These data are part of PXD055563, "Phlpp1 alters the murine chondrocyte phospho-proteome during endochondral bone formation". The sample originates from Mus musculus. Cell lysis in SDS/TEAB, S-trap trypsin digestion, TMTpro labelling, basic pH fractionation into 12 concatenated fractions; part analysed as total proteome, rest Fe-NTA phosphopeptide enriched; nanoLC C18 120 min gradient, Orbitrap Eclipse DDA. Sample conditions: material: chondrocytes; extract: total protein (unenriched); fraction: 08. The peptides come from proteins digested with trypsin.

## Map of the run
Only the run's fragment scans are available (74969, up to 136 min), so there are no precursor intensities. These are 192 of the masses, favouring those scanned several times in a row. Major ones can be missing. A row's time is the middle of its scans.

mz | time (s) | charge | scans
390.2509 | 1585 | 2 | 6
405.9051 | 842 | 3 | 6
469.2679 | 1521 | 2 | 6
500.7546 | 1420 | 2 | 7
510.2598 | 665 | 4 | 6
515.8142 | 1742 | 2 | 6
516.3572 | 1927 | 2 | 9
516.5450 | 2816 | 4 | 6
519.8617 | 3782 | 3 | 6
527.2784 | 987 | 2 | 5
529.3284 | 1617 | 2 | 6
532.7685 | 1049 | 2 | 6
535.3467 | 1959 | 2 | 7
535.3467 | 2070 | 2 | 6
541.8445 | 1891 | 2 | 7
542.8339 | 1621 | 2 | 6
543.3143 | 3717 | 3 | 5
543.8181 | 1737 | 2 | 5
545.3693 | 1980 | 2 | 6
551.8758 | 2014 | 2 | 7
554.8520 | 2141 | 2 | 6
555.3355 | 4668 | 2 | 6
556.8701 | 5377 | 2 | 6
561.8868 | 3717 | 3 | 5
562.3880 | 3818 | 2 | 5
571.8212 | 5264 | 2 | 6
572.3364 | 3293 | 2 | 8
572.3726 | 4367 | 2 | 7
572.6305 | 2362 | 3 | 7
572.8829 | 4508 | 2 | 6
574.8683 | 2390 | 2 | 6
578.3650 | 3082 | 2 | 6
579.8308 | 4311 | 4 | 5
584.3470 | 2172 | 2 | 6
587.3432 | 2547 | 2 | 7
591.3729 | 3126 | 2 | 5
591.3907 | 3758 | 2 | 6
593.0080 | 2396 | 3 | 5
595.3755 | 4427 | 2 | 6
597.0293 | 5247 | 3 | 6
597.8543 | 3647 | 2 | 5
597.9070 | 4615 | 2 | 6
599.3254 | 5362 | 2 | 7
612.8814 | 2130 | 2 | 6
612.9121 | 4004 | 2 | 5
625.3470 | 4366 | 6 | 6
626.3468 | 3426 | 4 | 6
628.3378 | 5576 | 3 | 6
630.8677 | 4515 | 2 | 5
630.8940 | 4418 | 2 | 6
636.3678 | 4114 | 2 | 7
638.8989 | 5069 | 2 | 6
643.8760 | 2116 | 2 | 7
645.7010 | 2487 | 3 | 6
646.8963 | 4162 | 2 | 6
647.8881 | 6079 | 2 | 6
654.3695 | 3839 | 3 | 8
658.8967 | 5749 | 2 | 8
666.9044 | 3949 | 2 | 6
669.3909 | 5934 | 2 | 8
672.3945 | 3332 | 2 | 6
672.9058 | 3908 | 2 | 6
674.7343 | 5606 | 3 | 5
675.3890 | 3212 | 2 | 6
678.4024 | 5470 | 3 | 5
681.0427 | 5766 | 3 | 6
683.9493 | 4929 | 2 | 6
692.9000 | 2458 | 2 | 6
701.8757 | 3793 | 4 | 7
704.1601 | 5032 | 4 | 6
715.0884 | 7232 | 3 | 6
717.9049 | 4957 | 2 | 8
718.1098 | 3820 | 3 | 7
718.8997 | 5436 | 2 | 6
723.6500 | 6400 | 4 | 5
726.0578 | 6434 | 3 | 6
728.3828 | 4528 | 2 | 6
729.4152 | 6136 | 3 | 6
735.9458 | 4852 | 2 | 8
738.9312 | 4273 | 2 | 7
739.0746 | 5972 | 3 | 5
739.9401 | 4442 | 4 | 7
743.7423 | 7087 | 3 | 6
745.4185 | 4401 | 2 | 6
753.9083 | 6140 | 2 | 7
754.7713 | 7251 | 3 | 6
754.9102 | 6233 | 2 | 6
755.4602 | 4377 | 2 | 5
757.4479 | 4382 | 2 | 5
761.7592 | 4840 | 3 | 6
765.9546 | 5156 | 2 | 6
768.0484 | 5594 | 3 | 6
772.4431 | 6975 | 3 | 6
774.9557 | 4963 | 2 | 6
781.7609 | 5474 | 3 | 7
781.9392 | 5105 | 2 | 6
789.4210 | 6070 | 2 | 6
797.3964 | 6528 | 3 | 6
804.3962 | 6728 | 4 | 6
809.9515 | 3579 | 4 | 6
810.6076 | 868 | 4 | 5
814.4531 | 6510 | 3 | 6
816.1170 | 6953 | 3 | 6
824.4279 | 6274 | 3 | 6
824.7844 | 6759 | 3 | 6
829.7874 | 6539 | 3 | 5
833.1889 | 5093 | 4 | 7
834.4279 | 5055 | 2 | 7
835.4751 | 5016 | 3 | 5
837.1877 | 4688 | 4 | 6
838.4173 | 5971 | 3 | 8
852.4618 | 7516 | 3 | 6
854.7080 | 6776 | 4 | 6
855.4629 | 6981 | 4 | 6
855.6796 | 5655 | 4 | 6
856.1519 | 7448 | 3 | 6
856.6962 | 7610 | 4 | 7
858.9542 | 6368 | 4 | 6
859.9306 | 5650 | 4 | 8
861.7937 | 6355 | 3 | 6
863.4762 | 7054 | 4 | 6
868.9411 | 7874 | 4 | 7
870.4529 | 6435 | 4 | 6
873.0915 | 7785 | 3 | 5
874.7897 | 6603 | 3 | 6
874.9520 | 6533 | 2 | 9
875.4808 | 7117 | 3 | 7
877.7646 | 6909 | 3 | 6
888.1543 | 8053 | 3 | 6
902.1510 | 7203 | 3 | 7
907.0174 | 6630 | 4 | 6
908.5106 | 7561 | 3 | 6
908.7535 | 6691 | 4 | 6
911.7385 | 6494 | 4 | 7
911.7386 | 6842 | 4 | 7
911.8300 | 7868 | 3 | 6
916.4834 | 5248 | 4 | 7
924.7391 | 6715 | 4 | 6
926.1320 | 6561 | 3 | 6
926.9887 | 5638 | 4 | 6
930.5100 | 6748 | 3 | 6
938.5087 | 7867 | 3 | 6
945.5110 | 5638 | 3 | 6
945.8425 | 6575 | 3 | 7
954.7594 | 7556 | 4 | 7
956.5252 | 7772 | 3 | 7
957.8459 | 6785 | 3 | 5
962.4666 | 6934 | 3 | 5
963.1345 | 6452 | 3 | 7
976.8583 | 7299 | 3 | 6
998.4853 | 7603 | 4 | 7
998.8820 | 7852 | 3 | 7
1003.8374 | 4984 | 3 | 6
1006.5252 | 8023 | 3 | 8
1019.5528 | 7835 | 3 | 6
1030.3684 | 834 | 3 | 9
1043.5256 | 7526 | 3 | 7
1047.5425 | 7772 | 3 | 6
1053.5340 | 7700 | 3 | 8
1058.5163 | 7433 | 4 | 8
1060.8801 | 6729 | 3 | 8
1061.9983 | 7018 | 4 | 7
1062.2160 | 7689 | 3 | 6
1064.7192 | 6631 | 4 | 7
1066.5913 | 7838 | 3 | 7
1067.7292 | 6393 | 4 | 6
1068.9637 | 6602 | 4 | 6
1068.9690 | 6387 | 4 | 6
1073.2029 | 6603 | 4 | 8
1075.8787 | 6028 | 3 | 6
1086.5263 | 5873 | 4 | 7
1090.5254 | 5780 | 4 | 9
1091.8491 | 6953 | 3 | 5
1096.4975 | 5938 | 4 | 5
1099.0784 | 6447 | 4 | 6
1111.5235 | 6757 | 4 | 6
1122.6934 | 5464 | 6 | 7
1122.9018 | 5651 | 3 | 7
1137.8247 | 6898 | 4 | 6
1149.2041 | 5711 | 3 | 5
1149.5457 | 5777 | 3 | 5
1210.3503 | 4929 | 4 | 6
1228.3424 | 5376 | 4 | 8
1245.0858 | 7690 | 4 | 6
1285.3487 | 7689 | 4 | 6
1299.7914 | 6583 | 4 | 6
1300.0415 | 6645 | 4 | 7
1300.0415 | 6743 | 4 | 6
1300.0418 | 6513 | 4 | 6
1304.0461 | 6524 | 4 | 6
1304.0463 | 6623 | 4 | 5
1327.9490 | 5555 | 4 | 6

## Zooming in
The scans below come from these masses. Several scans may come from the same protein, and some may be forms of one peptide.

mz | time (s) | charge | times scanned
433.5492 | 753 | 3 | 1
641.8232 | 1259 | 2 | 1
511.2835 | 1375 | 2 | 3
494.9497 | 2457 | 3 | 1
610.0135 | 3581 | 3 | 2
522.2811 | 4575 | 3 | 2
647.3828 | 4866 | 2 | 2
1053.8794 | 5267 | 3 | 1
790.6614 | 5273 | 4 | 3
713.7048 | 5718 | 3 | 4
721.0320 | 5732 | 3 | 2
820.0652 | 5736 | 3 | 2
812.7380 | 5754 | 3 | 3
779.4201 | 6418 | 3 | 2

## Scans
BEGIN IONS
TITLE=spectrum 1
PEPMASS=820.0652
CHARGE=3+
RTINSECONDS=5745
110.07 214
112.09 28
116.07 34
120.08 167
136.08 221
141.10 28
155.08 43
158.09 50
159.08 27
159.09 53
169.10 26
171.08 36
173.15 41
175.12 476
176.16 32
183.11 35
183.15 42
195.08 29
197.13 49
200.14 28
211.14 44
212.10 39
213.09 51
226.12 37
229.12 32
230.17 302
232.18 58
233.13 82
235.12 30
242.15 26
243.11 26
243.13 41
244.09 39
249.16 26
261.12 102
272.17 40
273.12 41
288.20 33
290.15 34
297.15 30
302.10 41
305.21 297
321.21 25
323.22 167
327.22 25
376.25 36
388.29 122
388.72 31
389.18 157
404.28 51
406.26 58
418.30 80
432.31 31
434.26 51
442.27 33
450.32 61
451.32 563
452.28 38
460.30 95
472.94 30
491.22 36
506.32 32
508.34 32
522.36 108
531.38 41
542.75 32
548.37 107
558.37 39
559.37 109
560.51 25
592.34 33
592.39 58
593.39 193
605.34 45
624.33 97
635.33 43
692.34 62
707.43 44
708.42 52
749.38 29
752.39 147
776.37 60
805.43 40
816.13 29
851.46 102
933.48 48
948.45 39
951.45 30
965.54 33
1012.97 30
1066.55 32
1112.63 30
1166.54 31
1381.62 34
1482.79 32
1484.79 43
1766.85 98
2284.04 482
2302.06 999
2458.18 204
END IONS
Potential peptides:
1. (+304.21)-EEELQQTLQQEQNMLDR and a sodium ion in place of a proton (+21.982 Da), position not fixed by the fragments (0.90)
Annotation: 112.09 imm(R-NH3); 158.09 y1-NH3; 175.12 y1; 273.12 y2-NH3; 290.15 y2; 305.21 intact tag; 406.26 a1; 434.26 b1; 692.34 b3; 776.37 y6; 805.43 b4; 933.48 b5; 948.45 y15^2; 1012.97 y16^2; 1766.85 y14; 2458.18 precursor

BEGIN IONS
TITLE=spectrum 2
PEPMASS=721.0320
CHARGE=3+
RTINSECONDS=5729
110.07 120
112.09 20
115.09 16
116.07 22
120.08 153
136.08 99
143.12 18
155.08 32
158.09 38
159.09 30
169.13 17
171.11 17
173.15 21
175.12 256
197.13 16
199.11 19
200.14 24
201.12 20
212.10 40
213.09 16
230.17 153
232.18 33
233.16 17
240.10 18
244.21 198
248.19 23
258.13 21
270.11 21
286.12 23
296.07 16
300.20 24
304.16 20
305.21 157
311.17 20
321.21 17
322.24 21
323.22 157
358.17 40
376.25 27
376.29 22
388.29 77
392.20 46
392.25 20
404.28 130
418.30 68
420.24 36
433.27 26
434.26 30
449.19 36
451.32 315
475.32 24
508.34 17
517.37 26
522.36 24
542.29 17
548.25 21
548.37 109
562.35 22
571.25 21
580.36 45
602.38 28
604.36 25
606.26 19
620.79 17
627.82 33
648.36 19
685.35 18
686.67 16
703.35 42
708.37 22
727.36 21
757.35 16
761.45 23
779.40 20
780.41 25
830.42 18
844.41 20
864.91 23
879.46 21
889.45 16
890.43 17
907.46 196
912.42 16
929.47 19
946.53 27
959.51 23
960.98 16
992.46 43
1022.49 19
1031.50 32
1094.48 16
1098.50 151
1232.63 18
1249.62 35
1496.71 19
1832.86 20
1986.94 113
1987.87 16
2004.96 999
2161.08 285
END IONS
Potential peptides:
1. (+304.21)-QTNLENLDQAFSVAER with a sodium ion in place of a proton (+21.982 Da) (unlocalised) (0.90)
Annotation: 112.09 imm(R-NH3); 120.08 imm(F); 158.09 y1-NH3; 175.12 y1; 304.16 y2; 305.21 intact tag; 358.17 y3-NH3; 433.27 b1; 648.36 b3; 708.37 y6; 761.45 b4; 779.40 y7; 864.91 y15^2; 889.45 y8-H2O; 890.43 y8-NH3; 907.46 y8; 1022.49 y9; 1249.62 y11; 1496.71 y13-NH3; 2161.08 precursor

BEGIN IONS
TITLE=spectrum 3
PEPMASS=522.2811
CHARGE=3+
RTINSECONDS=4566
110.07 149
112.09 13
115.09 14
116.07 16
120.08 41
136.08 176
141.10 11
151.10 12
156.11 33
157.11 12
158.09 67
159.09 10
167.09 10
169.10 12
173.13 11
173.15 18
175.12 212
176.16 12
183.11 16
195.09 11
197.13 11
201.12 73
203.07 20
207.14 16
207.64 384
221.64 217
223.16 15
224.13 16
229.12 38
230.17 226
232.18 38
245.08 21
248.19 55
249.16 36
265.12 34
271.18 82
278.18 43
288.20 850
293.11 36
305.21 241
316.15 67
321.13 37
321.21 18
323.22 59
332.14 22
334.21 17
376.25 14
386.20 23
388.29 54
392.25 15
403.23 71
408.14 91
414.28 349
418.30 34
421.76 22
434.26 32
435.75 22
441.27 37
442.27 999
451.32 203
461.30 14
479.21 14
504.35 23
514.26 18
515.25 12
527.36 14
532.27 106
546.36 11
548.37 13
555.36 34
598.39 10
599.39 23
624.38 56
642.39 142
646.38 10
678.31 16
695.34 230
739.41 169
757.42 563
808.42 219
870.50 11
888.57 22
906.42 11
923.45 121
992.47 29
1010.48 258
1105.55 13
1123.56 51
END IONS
Potential peptides:
1. (+304.21)-HISDLYEDLR (0.99)
Annotation: 110.07 imm(H); 112.09 imm(R-NH3); 136.08 imm(Y); 157.11 y1-H2O; 158.09 y1-NH3; 173.13 int IS-CO; 175.12 y1; 183.11 int IS-H2O; 201.12 int IS; 203.07 int SD; 221.64 b1^2; 229.12 int DL; 245.08 int ED; 265.12 int YE-CO; 271.18 y2-NH3; 278.18 b2^2; 288.20 y2; 293.11 int YE; 305.21 intact tag; 316.15 int ISD; 386.20 y3-NH3; 403.23 y3; 408.14 int YED; 414.28 a1; 435.75 b5^2; 442.27 b1; 479.21 int SDLY; 514.26 y4-H2O; 515.25 y4-NH3; 527.36 a2; 532.27 y4; 555.36 b2; 624.38 b3-H2O; 642.39 b3; 678.31 y5-NH3; 695.34 y5; 739.41 b4-H2O; 757.42 b4; 808.42 y6; 870.50 b5; 906.42 y7-NH3; 923.45 y7; 992.47 y8-H2O; 1010.48 y8; 1105.55 y9-H2O; 1123.56 y9

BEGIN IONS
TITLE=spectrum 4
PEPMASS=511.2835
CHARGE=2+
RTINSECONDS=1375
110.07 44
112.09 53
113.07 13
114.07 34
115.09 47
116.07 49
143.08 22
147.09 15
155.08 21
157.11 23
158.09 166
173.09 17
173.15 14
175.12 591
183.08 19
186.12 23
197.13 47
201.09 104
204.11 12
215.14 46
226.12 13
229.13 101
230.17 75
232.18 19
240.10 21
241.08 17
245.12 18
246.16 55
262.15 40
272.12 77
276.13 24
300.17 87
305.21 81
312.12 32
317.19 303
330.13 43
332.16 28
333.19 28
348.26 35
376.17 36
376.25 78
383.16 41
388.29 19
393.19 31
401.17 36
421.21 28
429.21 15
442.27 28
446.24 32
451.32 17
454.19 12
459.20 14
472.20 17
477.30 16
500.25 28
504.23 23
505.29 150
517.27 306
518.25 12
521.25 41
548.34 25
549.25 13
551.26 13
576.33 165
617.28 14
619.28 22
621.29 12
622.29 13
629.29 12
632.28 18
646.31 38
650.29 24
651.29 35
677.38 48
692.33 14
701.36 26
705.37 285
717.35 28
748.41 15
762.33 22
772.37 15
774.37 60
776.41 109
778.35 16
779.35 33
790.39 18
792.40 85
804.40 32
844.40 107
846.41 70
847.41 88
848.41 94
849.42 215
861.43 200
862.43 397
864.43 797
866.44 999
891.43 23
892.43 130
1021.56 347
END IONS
Potential peptides:
1. (+304.21)-AEAEAAR (0.99)
Annotation: 112.09 imm(R-NH3); 157.11 y1-H2O; 158.09 y1-NH3; 175.12 y1; 229.13 y2-NH3; 246.16 y2; 272.12 int AEA; 300.17 y3-NH3; 305.21 intact tag; 312.12 int EAE-H2O; 317.19 y3; 330.13 int EAE; 348.26 a1; 376.25 b1; 401.17 int EAEA; 429.21 y4-NH3; 446.24 y4; 477.30 a2; 500.25 y5-NH3; 505.29 b2; 517.27 y5; 548.34 a3; 576.33 b3; 629.29 y6-NH3; 646.31 y6; 677.38 a4; 705.37 b4; 748.41 a5; 776.41 b5; 1021.56 precursor

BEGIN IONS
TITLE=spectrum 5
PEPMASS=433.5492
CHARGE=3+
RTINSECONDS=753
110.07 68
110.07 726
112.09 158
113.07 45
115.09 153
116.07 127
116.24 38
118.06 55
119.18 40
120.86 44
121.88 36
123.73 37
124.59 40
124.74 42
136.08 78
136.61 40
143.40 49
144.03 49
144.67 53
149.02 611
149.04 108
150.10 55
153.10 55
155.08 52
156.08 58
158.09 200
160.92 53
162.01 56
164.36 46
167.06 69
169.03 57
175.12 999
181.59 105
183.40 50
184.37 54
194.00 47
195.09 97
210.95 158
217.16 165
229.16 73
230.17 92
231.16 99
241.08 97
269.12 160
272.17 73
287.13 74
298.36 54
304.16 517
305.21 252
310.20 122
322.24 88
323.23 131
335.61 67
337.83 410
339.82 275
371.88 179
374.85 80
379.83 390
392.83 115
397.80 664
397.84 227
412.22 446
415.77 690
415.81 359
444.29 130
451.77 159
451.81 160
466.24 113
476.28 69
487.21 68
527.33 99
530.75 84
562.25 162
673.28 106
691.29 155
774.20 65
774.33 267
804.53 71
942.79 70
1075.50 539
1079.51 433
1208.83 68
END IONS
Potential peptides:
1. (+304.21)-RM(+15.99)EEEER (0.99)
Annotation: 112.09 imm(R-NH3); 158.09 y1-NH3; 175.12 y1; 231.16 b1^2; 287.13 y2-NH3; 304.16 y2; 305.21 intact tag; 412.22 precursor-CH4SO^3; 562.25 y4; 673.28 y5-H2O; 691.29 y5; 774.33 y6-CH4SO

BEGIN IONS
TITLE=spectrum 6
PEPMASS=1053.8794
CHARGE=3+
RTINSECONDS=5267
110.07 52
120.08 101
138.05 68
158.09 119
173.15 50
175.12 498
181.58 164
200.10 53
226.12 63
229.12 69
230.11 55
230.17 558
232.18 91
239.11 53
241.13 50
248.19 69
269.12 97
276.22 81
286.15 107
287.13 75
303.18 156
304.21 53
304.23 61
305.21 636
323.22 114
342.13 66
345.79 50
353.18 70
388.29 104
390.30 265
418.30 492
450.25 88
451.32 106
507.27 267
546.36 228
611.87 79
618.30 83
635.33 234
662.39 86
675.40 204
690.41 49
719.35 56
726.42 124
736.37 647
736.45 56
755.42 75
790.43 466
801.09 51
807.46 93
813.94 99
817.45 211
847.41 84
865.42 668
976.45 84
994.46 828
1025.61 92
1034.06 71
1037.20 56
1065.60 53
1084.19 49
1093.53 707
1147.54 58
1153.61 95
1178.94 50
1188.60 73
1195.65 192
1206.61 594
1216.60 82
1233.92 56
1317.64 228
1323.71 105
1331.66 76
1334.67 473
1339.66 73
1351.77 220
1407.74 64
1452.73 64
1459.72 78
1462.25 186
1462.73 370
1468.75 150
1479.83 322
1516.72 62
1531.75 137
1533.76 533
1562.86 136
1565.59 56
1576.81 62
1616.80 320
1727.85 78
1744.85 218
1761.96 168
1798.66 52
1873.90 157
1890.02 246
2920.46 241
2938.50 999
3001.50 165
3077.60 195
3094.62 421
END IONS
Potential peptides:
1. (+304.21)-LQEDK(+304.21)EQM(+15.99)AQQLVEETQGFQR (0.99)
Annotation: 120.08 imm(F); 158.09 y1-NH3; 175.12 y1; 200.10 int AQ; 229.12 int VE; 230.11 int TQ; 269.12 int TQG-H2O; 286.15 y2-NH3; 287.13 int TQG; 303.18 y2; 305.21 intact tag; 390.30 a1; 418.30 b1; 450.25 y3; 507.27 y4; 546.36 b2; 611.87 b5^2; 618.30 y5-NH3; 635.33 y5; 675.40 b3; 690.41 int K(+304.21)EQ; 719.35 y6-NH3; 736.37 y6; 790.43 b4; 813.94 b8^2; 847.41 y7-H2O; 865.42 y7; 976.45 y8-H2O; 994.46 y8; 1034.06 b12^2; 1093.53 y9; 1188.60 y10-H2O; 1206.61 y10; 1317.64 y11-NH3; 1334.67 y11; 1351.77 b6; 1462.73 y12; 1479.83 b7; 1533.76 y13; 1562.86 b8-CH4SO; 1616.80 y14-CH4SO; 1744.85 y15-CH4SO; 1761.96 b10-CH4SO; 1873.90 y16-CH4SO; 1890.02 b11-CH4SO

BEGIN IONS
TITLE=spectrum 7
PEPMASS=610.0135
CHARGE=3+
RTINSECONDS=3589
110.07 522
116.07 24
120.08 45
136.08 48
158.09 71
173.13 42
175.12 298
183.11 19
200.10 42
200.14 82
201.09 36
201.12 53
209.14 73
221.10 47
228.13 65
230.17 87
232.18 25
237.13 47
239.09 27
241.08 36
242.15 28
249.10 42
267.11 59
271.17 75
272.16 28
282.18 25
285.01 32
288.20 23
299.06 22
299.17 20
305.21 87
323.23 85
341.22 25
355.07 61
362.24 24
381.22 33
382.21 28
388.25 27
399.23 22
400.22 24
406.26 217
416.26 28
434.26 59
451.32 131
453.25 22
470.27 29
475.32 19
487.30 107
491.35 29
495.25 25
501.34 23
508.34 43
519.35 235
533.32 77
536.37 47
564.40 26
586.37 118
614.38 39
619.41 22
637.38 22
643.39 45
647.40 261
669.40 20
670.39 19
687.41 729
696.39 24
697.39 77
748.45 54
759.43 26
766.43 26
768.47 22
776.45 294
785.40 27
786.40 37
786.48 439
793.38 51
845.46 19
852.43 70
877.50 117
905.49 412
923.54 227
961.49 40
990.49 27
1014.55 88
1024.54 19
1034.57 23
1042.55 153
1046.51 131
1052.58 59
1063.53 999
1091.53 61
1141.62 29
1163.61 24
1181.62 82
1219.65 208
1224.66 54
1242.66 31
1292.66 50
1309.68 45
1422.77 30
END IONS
Potential peptides:
1. (+304.21)-TLQEEHVTVAQLR (0.99)
Annotation: 110.07 imm(H); 158.09 y1-NH3; 173.13 int VT-CO; 175.12 y1; 183.11 int VT-H2O; 200.10 int AQ; 201.12 int VT; 209.14 int HV-CO; 237.13 int HV; 242.15 int LQ; 249.10 int EH-H2O; 267.11 int EH; 271.17 y2-NH3; 272.16 int TVA; 288.20 y2; 299.17 int VAQ; 305.21 intact tag; 399.23 y3-NH3; 400.22 int TVAQ; 406.26 b1; 416.26 y3; 470.27 y4-NH3; 487.30 y4; 491.35 a2; 501.34 b2-H2O; 519.35 b2; 586.37 y5; 619.41 a3; 647.40 b3; 669.40 y6-H2O; 670.39 y6-NH3; 687.41 y6; 748.45 a4; 759.43 b4-NH3; 768.47 y7-H2O; 776.45 b4; 786.48 y7; 877.50 a5; 905.49 b5; 923.54 y8; 1014.55 a6; 1024.54 b6-H2O; 1034.57 y9-H2O; 1042.55 b6; 1052.58 y9; 1141.62 b7; 1163.61 y10-H2O; 1181.62 y10; 1224.66 b8-H2O; 1242.66 b8; 1292.66 y11-NH3; 1309.68 y11; 1422.77 y12

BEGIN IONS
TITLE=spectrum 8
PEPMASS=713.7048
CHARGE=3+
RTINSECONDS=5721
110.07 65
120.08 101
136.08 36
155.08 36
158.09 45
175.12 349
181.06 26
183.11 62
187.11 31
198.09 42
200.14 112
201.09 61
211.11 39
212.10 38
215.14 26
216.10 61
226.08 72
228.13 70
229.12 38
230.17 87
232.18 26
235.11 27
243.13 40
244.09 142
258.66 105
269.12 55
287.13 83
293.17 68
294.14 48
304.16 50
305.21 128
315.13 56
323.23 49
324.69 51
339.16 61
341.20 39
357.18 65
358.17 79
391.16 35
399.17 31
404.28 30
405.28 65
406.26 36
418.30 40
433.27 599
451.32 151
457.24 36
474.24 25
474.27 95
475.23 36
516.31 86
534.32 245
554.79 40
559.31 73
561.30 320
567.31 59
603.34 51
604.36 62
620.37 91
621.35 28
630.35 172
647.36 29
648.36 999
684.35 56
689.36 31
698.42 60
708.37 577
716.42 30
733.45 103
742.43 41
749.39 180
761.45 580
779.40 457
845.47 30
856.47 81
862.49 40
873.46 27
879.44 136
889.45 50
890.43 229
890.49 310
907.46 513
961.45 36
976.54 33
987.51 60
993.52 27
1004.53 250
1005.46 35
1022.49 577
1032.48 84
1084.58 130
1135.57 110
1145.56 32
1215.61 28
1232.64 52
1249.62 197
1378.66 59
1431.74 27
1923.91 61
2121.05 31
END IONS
Compared with scan 2, the neutral mass is about 21.98 Da lighter. The peaks in common include that scan's b4, y1, y2, y6, y7, y8, y9 and y11.
Potential peptides:
1. (+304.21)-QTNLENLDQAFSVAER (0.99)
Annotation: 120.08 imm(F); 158.09 y1-NH3; 175.12 y1; 187.11 int SV; 198.09 int TN-H2O; 200.14 int NL-CO; 201.09 int AE; 215.14 int LE-CO; 216.10 int TN; 226.08 int EN-H2O; 228.13 int NL; 229.12 int LD; 235.11 int FS; 243.13 int LE; 244.09 int EN; 287.13 y2-NH3; 304.16 y2; 305.21 intact tag; 315.13 int DQA; 357.18 int NLE; 358.17 y3-NH3; 405.28 a1; 433.27 b1; 457.24 y4-NH3; 474.27 y4; 516.31 b2-H2O; 534.32 b2; 561.30 y5; 620.37 a3; 630.35 b3-H2O; 648.36 b3; 708.37 y6; 733.45 a4; 761.45 b4; 779.40 y7; 862.49 a5; 873.46 b5-NH3; 889.45 y8-H2O; 890.43 y8-NH3; 890.49 b5; 907.46 y8; 976.54 a6; 987.51 b6-NH3; 1004.53 b6; 1005.46 y9-NH3; 1022.49 y9; 1135.57 y10; 1215.61 b8-NH3; 1232.64 b8; 1249.62 y11; 1378.66 y12; 1431.74 b10

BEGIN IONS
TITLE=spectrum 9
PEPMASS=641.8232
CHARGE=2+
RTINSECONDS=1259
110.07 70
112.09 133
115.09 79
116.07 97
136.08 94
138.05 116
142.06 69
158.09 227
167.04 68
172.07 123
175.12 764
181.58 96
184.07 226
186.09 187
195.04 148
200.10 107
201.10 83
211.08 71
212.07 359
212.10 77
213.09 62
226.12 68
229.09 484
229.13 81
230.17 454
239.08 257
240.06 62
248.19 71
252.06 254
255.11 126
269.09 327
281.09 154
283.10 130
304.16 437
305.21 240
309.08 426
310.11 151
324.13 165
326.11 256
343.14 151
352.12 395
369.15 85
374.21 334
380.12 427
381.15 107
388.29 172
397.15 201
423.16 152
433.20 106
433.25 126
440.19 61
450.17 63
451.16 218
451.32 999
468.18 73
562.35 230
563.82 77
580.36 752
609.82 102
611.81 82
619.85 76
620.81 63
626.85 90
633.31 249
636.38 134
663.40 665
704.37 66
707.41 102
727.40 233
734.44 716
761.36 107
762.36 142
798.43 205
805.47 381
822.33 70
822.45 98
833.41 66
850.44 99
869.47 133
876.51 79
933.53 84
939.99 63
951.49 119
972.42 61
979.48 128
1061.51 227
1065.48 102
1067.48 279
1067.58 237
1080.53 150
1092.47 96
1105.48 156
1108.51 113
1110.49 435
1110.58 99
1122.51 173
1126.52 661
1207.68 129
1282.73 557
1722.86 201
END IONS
Potential peptides:
1. (+304.21)-RMEEEER (0.90)
Annotation: 112.09 imm(R-NH3); 158.09 y1-NH3; 175.12 y1; 304.16 y2; 305.21 intact tag; 433.20 y3; 633.31 precursor-NH3^2; 704.37 b3-NH3; 822.33 y6; 822.45 a4; 833.41 b4-NH3; 850.44 b4; 951.49 a5; 979.48 b5

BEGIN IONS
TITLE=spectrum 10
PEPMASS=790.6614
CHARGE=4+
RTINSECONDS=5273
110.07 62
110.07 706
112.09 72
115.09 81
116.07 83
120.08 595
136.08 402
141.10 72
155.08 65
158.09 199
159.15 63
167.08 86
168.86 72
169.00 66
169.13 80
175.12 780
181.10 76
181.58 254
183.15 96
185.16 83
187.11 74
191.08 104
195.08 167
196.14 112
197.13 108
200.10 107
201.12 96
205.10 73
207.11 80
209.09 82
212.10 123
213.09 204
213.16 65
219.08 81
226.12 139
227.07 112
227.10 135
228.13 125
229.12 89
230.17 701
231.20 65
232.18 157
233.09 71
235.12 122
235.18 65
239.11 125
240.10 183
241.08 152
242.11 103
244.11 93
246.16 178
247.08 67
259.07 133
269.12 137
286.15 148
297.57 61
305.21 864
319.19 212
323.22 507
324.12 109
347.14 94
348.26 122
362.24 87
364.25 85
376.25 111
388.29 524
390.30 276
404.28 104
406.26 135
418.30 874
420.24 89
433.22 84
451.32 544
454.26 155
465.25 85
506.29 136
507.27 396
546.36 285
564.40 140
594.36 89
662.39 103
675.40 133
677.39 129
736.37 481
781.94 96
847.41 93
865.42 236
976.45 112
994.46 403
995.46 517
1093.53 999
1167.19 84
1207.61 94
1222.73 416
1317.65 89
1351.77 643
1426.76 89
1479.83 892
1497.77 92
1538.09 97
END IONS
Same neutral mass as scan 6, in a different charge state and at about the same time. Shared peaks include scan 6's b6, b7, y1, y4, y6, y7, y8 and y9.
Potential peptides:
1. (+304.21)-LQEDK(+304.21)EQM(+15.99)AQQLVEETQGFQR (0.99)
Annotation: 112.09 imm(R-NH3); 120.08 imm(F); 158.09 y1-NH3; 175.12 y1; 286.15 y2-NH3; 305.21 intact tag; 347.14 int QM(+15.99)A; 390.30 a1; 418.30 b1; 507.27 y4; 546.36 b2; 675.40 b3; 736.37 y6; 847.41 y7-H2O; 865.42 y7; 976.45 y8-H2O; 994.46 y8; 1093.53 y9; 1222.73 b5; 1317.65 y11-NH3; 1351.77 b6; 1479.83 b7

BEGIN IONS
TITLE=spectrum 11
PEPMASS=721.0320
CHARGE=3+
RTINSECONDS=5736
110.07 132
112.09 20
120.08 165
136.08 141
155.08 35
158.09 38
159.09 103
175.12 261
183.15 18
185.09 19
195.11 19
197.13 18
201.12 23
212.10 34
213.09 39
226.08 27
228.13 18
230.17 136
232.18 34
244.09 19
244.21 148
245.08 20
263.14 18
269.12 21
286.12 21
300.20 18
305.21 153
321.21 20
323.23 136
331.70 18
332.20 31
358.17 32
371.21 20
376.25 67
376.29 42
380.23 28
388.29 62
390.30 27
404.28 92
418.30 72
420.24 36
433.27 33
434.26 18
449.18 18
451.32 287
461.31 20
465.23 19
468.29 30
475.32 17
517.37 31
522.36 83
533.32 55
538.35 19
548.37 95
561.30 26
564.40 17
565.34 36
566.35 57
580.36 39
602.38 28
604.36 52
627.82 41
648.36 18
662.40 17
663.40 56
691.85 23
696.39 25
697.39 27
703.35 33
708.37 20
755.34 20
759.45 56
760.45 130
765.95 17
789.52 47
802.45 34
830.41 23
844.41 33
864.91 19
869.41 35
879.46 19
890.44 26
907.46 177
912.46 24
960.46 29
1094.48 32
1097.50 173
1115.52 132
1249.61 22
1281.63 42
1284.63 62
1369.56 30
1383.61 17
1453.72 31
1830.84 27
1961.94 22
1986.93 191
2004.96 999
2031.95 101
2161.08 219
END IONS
Potential peptides:
1. (+304.21)-QTNLENLDQAFSVAER and a sodium ion in place of a proton (+21.982 Da), position not fixed by the fragments (0.40)
Annotation: 112.09 imm(R-NH3); 120.08 imm(F); 158.09 y1-NH3; 175.12 y1; 305.21 intact tag; 358.17 y3-NH3; 433.27 b1; 561.30 y5; 648.36 b3; 708.37 y6; 864.91 y15^2; 890.44 y8-NH3; 907.46 y8; 912.46 b5; 1249.61 y11; 1383.61 y12-NH3; 1453.72 b10; 2161.08 precursor

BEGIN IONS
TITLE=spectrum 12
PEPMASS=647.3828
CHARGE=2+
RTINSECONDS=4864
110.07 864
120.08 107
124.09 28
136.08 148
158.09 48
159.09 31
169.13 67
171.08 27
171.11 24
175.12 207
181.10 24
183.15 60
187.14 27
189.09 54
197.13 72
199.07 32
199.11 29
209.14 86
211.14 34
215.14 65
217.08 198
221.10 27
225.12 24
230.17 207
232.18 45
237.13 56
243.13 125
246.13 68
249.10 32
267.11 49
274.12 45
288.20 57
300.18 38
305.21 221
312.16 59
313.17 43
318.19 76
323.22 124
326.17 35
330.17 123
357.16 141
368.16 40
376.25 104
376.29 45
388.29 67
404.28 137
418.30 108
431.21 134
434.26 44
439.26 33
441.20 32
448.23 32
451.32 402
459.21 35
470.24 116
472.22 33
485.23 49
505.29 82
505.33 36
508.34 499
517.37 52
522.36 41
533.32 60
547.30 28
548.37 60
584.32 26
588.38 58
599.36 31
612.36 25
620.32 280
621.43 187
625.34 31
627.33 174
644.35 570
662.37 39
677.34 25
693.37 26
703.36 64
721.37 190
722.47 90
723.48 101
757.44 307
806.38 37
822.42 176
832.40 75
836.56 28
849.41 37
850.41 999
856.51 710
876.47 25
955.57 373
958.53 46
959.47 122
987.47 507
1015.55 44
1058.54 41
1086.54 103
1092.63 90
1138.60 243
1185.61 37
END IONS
Potential peptides:
1. SELELTLGK(+304.21) (0.90)
Annotation: 189.09 a2; 199.07 b2-H2O; 217.08 b2; 305.21 intact tag; 312.16 b3-H2O; 330.17 b3; 441.20 b4-H2O; 451.32 y1; 459.21 b4; 508.34 y2; 621.43 y3; 722.47 y4

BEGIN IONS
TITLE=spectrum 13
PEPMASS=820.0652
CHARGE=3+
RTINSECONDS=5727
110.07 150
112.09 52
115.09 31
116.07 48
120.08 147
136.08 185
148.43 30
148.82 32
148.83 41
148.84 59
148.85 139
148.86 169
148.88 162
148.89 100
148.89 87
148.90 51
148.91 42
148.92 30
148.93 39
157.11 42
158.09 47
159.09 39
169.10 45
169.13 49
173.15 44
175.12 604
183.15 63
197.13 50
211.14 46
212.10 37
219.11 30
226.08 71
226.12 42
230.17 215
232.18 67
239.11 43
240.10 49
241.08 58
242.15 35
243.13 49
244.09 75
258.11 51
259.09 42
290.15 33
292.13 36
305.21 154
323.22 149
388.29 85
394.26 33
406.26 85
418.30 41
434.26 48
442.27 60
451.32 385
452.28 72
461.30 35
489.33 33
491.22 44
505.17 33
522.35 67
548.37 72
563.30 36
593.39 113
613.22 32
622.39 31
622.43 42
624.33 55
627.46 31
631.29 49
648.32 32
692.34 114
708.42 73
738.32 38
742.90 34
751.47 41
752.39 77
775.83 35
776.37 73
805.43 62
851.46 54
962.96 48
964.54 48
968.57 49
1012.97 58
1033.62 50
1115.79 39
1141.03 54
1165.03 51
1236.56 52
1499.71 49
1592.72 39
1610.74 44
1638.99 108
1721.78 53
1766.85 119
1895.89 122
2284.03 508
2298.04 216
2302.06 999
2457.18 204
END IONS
The same precursor as scan 1 and at about the same time. The peaks in common include that scan's b1, b3, b4, y1, y2, y6, y14 and y16^2.
Potential peptides:
1. (+304.21)-EEELQQTLQQEQNMLDR plus a sodium ion in place of a proton (+21.982 Da), site not determined (0.90)
Annotation: 112.09 imm(R-NH3); 157.11 y1-H2O; 158.09 y1-NH3; 175.12 y1; 290.15 y2; 305.21 intact tag; 406.26 a1; 434.26 b1; 563.30 b2; 631.29 y5-NH3; 648.32 y5; 692.34 b3; 776.37 y6; 805.43 b4; 1012.97 y16^2; 1766.85 y14; 1895.89 y15

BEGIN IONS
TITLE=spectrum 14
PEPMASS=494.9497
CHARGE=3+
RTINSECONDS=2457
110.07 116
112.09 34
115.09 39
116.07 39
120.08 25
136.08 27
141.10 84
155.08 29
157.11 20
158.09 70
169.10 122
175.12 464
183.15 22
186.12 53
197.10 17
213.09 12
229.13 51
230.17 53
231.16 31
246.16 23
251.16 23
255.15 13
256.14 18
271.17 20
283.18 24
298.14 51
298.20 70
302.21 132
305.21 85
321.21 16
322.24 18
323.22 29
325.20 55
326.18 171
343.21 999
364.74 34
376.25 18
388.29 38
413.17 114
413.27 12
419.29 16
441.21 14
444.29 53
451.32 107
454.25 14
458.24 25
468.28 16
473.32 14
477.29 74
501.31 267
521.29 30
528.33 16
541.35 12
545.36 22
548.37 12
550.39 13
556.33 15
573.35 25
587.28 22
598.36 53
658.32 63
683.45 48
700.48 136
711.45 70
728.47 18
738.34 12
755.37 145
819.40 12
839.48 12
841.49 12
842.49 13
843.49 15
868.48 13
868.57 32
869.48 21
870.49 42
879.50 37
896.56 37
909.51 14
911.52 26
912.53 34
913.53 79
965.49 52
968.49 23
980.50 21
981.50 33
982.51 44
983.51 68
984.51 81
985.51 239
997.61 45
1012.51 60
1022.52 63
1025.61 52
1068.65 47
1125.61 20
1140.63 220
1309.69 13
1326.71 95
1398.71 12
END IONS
Potential peptides:
1. (+304.21)-RGPLPAEDPAR (0.99)
Annotation: 112.09 imm(R-NH3); 141.10 int PA-CO; 155.08 int GP; 157.11 y1-H2O; 158.09 y1-NH3; 169.10 int PA; 175.12 y1; 213.09 int DP; 229.13 y2-NH3; 231.16 b1^2; 246.16 y2; 251.16 b2-NH3^2; 298.14 int PAE; 305.21 intact tag; 325.20 y3-H2O; 326.18 y3-NH3; 343.21 y3; 364.74 b4^2; 413.17 int PAED; 413.27 b5^2; 441.21 y4-NH3; 458.24 y4; 501.31 b2-NH3; 587.28 y5; 598.36 b3-NH3; 658.32 y6; 700.48 a4; 711.45 b4-NH3; 728.47 b4; 738.34 y7-NH3; 755.37 y7; 868.57 a6; 896.56 b6; 997.61 a7; 1022.52 y10; 1025.61 b7; 1140.63 b8

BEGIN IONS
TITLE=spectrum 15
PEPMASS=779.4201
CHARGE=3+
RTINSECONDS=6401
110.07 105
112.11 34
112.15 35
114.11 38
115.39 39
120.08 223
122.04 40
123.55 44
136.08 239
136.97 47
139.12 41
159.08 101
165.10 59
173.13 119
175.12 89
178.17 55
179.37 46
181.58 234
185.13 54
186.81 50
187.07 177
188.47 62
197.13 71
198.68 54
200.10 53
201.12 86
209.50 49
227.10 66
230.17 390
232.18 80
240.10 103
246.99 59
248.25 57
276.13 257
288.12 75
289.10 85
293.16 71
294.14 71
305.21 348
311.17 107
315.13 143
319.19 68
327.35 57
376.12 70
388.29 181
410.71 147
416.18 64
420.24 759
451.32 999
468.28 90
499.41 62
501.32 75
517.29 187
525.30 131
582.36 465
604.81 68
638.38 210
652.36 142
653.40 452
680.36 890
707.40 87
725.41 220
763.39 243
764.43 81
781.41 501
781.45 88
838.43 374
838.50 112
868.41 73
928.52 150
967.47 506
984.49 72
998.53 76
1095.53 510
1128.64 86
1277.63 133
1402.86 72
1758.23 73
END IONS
Potential peptides:
1. (+304.21)-DPYTGEQISLFQAMK(+304.21) (0.99)
Annotation: 120.08 imm(F); 136.08 imm(Y); 159.08 int TG; 173.13 int IS-CO; 187.07 int GE; 200.10 int QA; 201.12 int IS; 276.13 int FQ; 288.12 int TGE; 305.21 intact tag; 315.13 int GEQ; 416.18 int TGEQ; 420.24 b1; 451.32 y1; 517.29 b2; 582.36 y2; 652.36 a3; 653.40 y3; 680.36 b3; 763.39 b4-H2O; 764.43 y4-NH3; 781.41 b4; 781.45 y4; 838.43 b5; 928.52 y5; 967.47 b6; 1095.53 b7; 1128.64 y7; 1277.63 b9-H2O

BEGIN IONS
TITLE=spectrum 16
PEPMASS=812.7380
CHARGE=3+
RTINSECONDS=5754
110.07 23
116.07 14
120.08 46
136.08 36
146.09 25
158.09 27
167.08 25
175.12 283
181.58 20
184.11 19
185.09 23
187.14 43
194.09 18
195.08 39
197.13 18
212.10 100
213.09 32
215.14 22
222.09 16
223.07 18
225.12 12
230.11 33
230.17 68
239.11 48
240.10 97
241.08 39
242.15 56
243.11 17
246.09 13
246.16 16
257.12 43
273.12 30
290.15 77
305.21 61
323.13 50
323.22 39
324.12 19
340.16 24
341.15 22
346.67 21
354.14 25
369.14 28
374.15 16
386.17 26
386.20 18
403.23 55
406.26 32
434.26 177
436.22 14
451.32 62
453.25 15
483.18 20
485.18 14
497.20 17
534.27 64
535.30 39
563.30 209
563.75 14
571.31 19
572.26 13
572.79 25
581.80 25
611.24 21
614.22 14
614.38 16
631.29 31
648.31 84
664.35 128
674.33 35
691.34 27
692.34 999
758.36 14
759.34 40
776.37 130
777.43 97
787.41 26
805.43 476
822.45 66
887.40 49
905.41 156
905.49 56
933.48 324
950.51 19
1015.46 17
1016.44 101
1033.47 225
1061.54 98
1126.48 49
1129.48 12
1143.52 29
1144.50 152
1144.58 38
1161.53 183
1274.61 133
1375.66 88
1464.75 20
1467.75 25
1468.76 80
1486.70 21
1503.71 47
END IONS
Against scan 1, the neutral mass is about 21.98 Da lighter. Recurring here: scan 1's b1, b3, b4, b5, y1, y2 and y6.
Potential peptides:
1. (+304.21)-EEELQQTLQQEQNMLDR (0.99)
Annotation: 158.09 y1-NH3; 175.12 y1; 187.14 int TL-CO; 197.13 int TL-H2O; 212.10 int QT-H2O; 215.14 int TL; 230.11 int QT; 242.15 int LQ; 243.11 int QN; 246.09 int NM; 257.12 int QQ; 273.12 y2-NH3; 290.15 y2; 305.21 intact tag; 374.15 int QNM; 386.17 int QQE; 386.20 y3-NH3; 403.23 y3; 406.26 a1; 434.26 b1; 534.27 y4; 535.30 a2; 563.30 b2; 572.26 y9-H2O^2; 631.29 y5-NH3; 648.31 y5; 664.35 a3; 674.33 b3-H2O; 692.34 b3; 758.36 y6-H2O; 759.34 y6-NH3; 776.37 y6; 777.43 a4; 787.41 b4-H2O; 805.43 b4; 887.40 y7-H2O; 905.41 y7; 905.49 a5; 933.48 b5; 1015.46 y8-H2O; 1016.44 y8-NH3; 1033.47 y8; 1061.54 b6; 1143.52 y9-H2O; 1144.50 y9-NH3; 1144.58 b7-H2O; 1161.53 y9; 1274.61 y10; 1375.66 y11; 1486.70 y12-NH3; 1503.71 y12

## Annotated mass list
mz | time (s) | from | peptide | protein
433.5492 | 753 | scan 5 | (+304.21)-RM(+15.99)EEEER | Plec
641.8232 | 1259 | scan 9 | (+304.21)-RMEEEER | Plec
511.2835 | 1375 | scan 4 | (+304.21)-AEAEAAR | Plec (or a close relative)
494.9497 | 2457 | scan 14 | (+304.21)-RGPLPAEDPAR | Plec
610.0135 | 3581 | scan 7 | (+304.21)-TLQEEHVTVAQLR | Plec
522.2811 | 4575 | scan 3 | (+304.21)-HISDLYEDLR | Plec
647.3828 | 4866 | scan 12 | SELELTLGK(+304.21) | Plec
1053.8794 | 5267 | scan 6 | (+304.21)-LQEDK(+304.21)EQM(+15.99)AQQLVEETQGFQR | Plec
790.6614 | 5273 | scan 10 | (+304.21)-LQEDK(+304.21)EQM(+15.99)AQQLVEETQGFQR | Plec
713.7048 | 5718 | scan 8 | (+304.21)-QTNLENLDQAFSVAER | Plec
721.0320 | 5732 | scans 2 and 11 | (+304.21)-QTNLENLDQAFSVAER + a sodium ion in place of a proton (+21.982 Da) (site open) | Plec
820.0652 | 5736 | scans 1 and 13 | (+304.21)-EEELQQTLQQEQNMLDR plus a sodium ion in place of a proton (+21.982 Da), site not determined | Plec
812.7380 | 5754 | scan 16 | (+304.21)-EEELQQTLQQEQNMLDR | Plec
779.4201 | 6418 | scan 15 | (+304.21)-DPYTGEQISLFQAMK(+304.21) | Plec

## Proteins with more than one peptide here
- Scans 1, 2, 3, 4, 5, 6, 7, 8, 9, 10, 12, 13, 14, 15 and 16: 10 peptides of Plectin (Plec, Q9QXS1). These scans cover residues 130-140, 210-219, 361-376, 1210-1218, 1488-1494, 1668-1674, 1740-1752, 2207-2223, 2491-2511 and 2923-2937 of its 4691 residues. 1 of the peptides could also come from a close relative. Scan 11 may belong here too.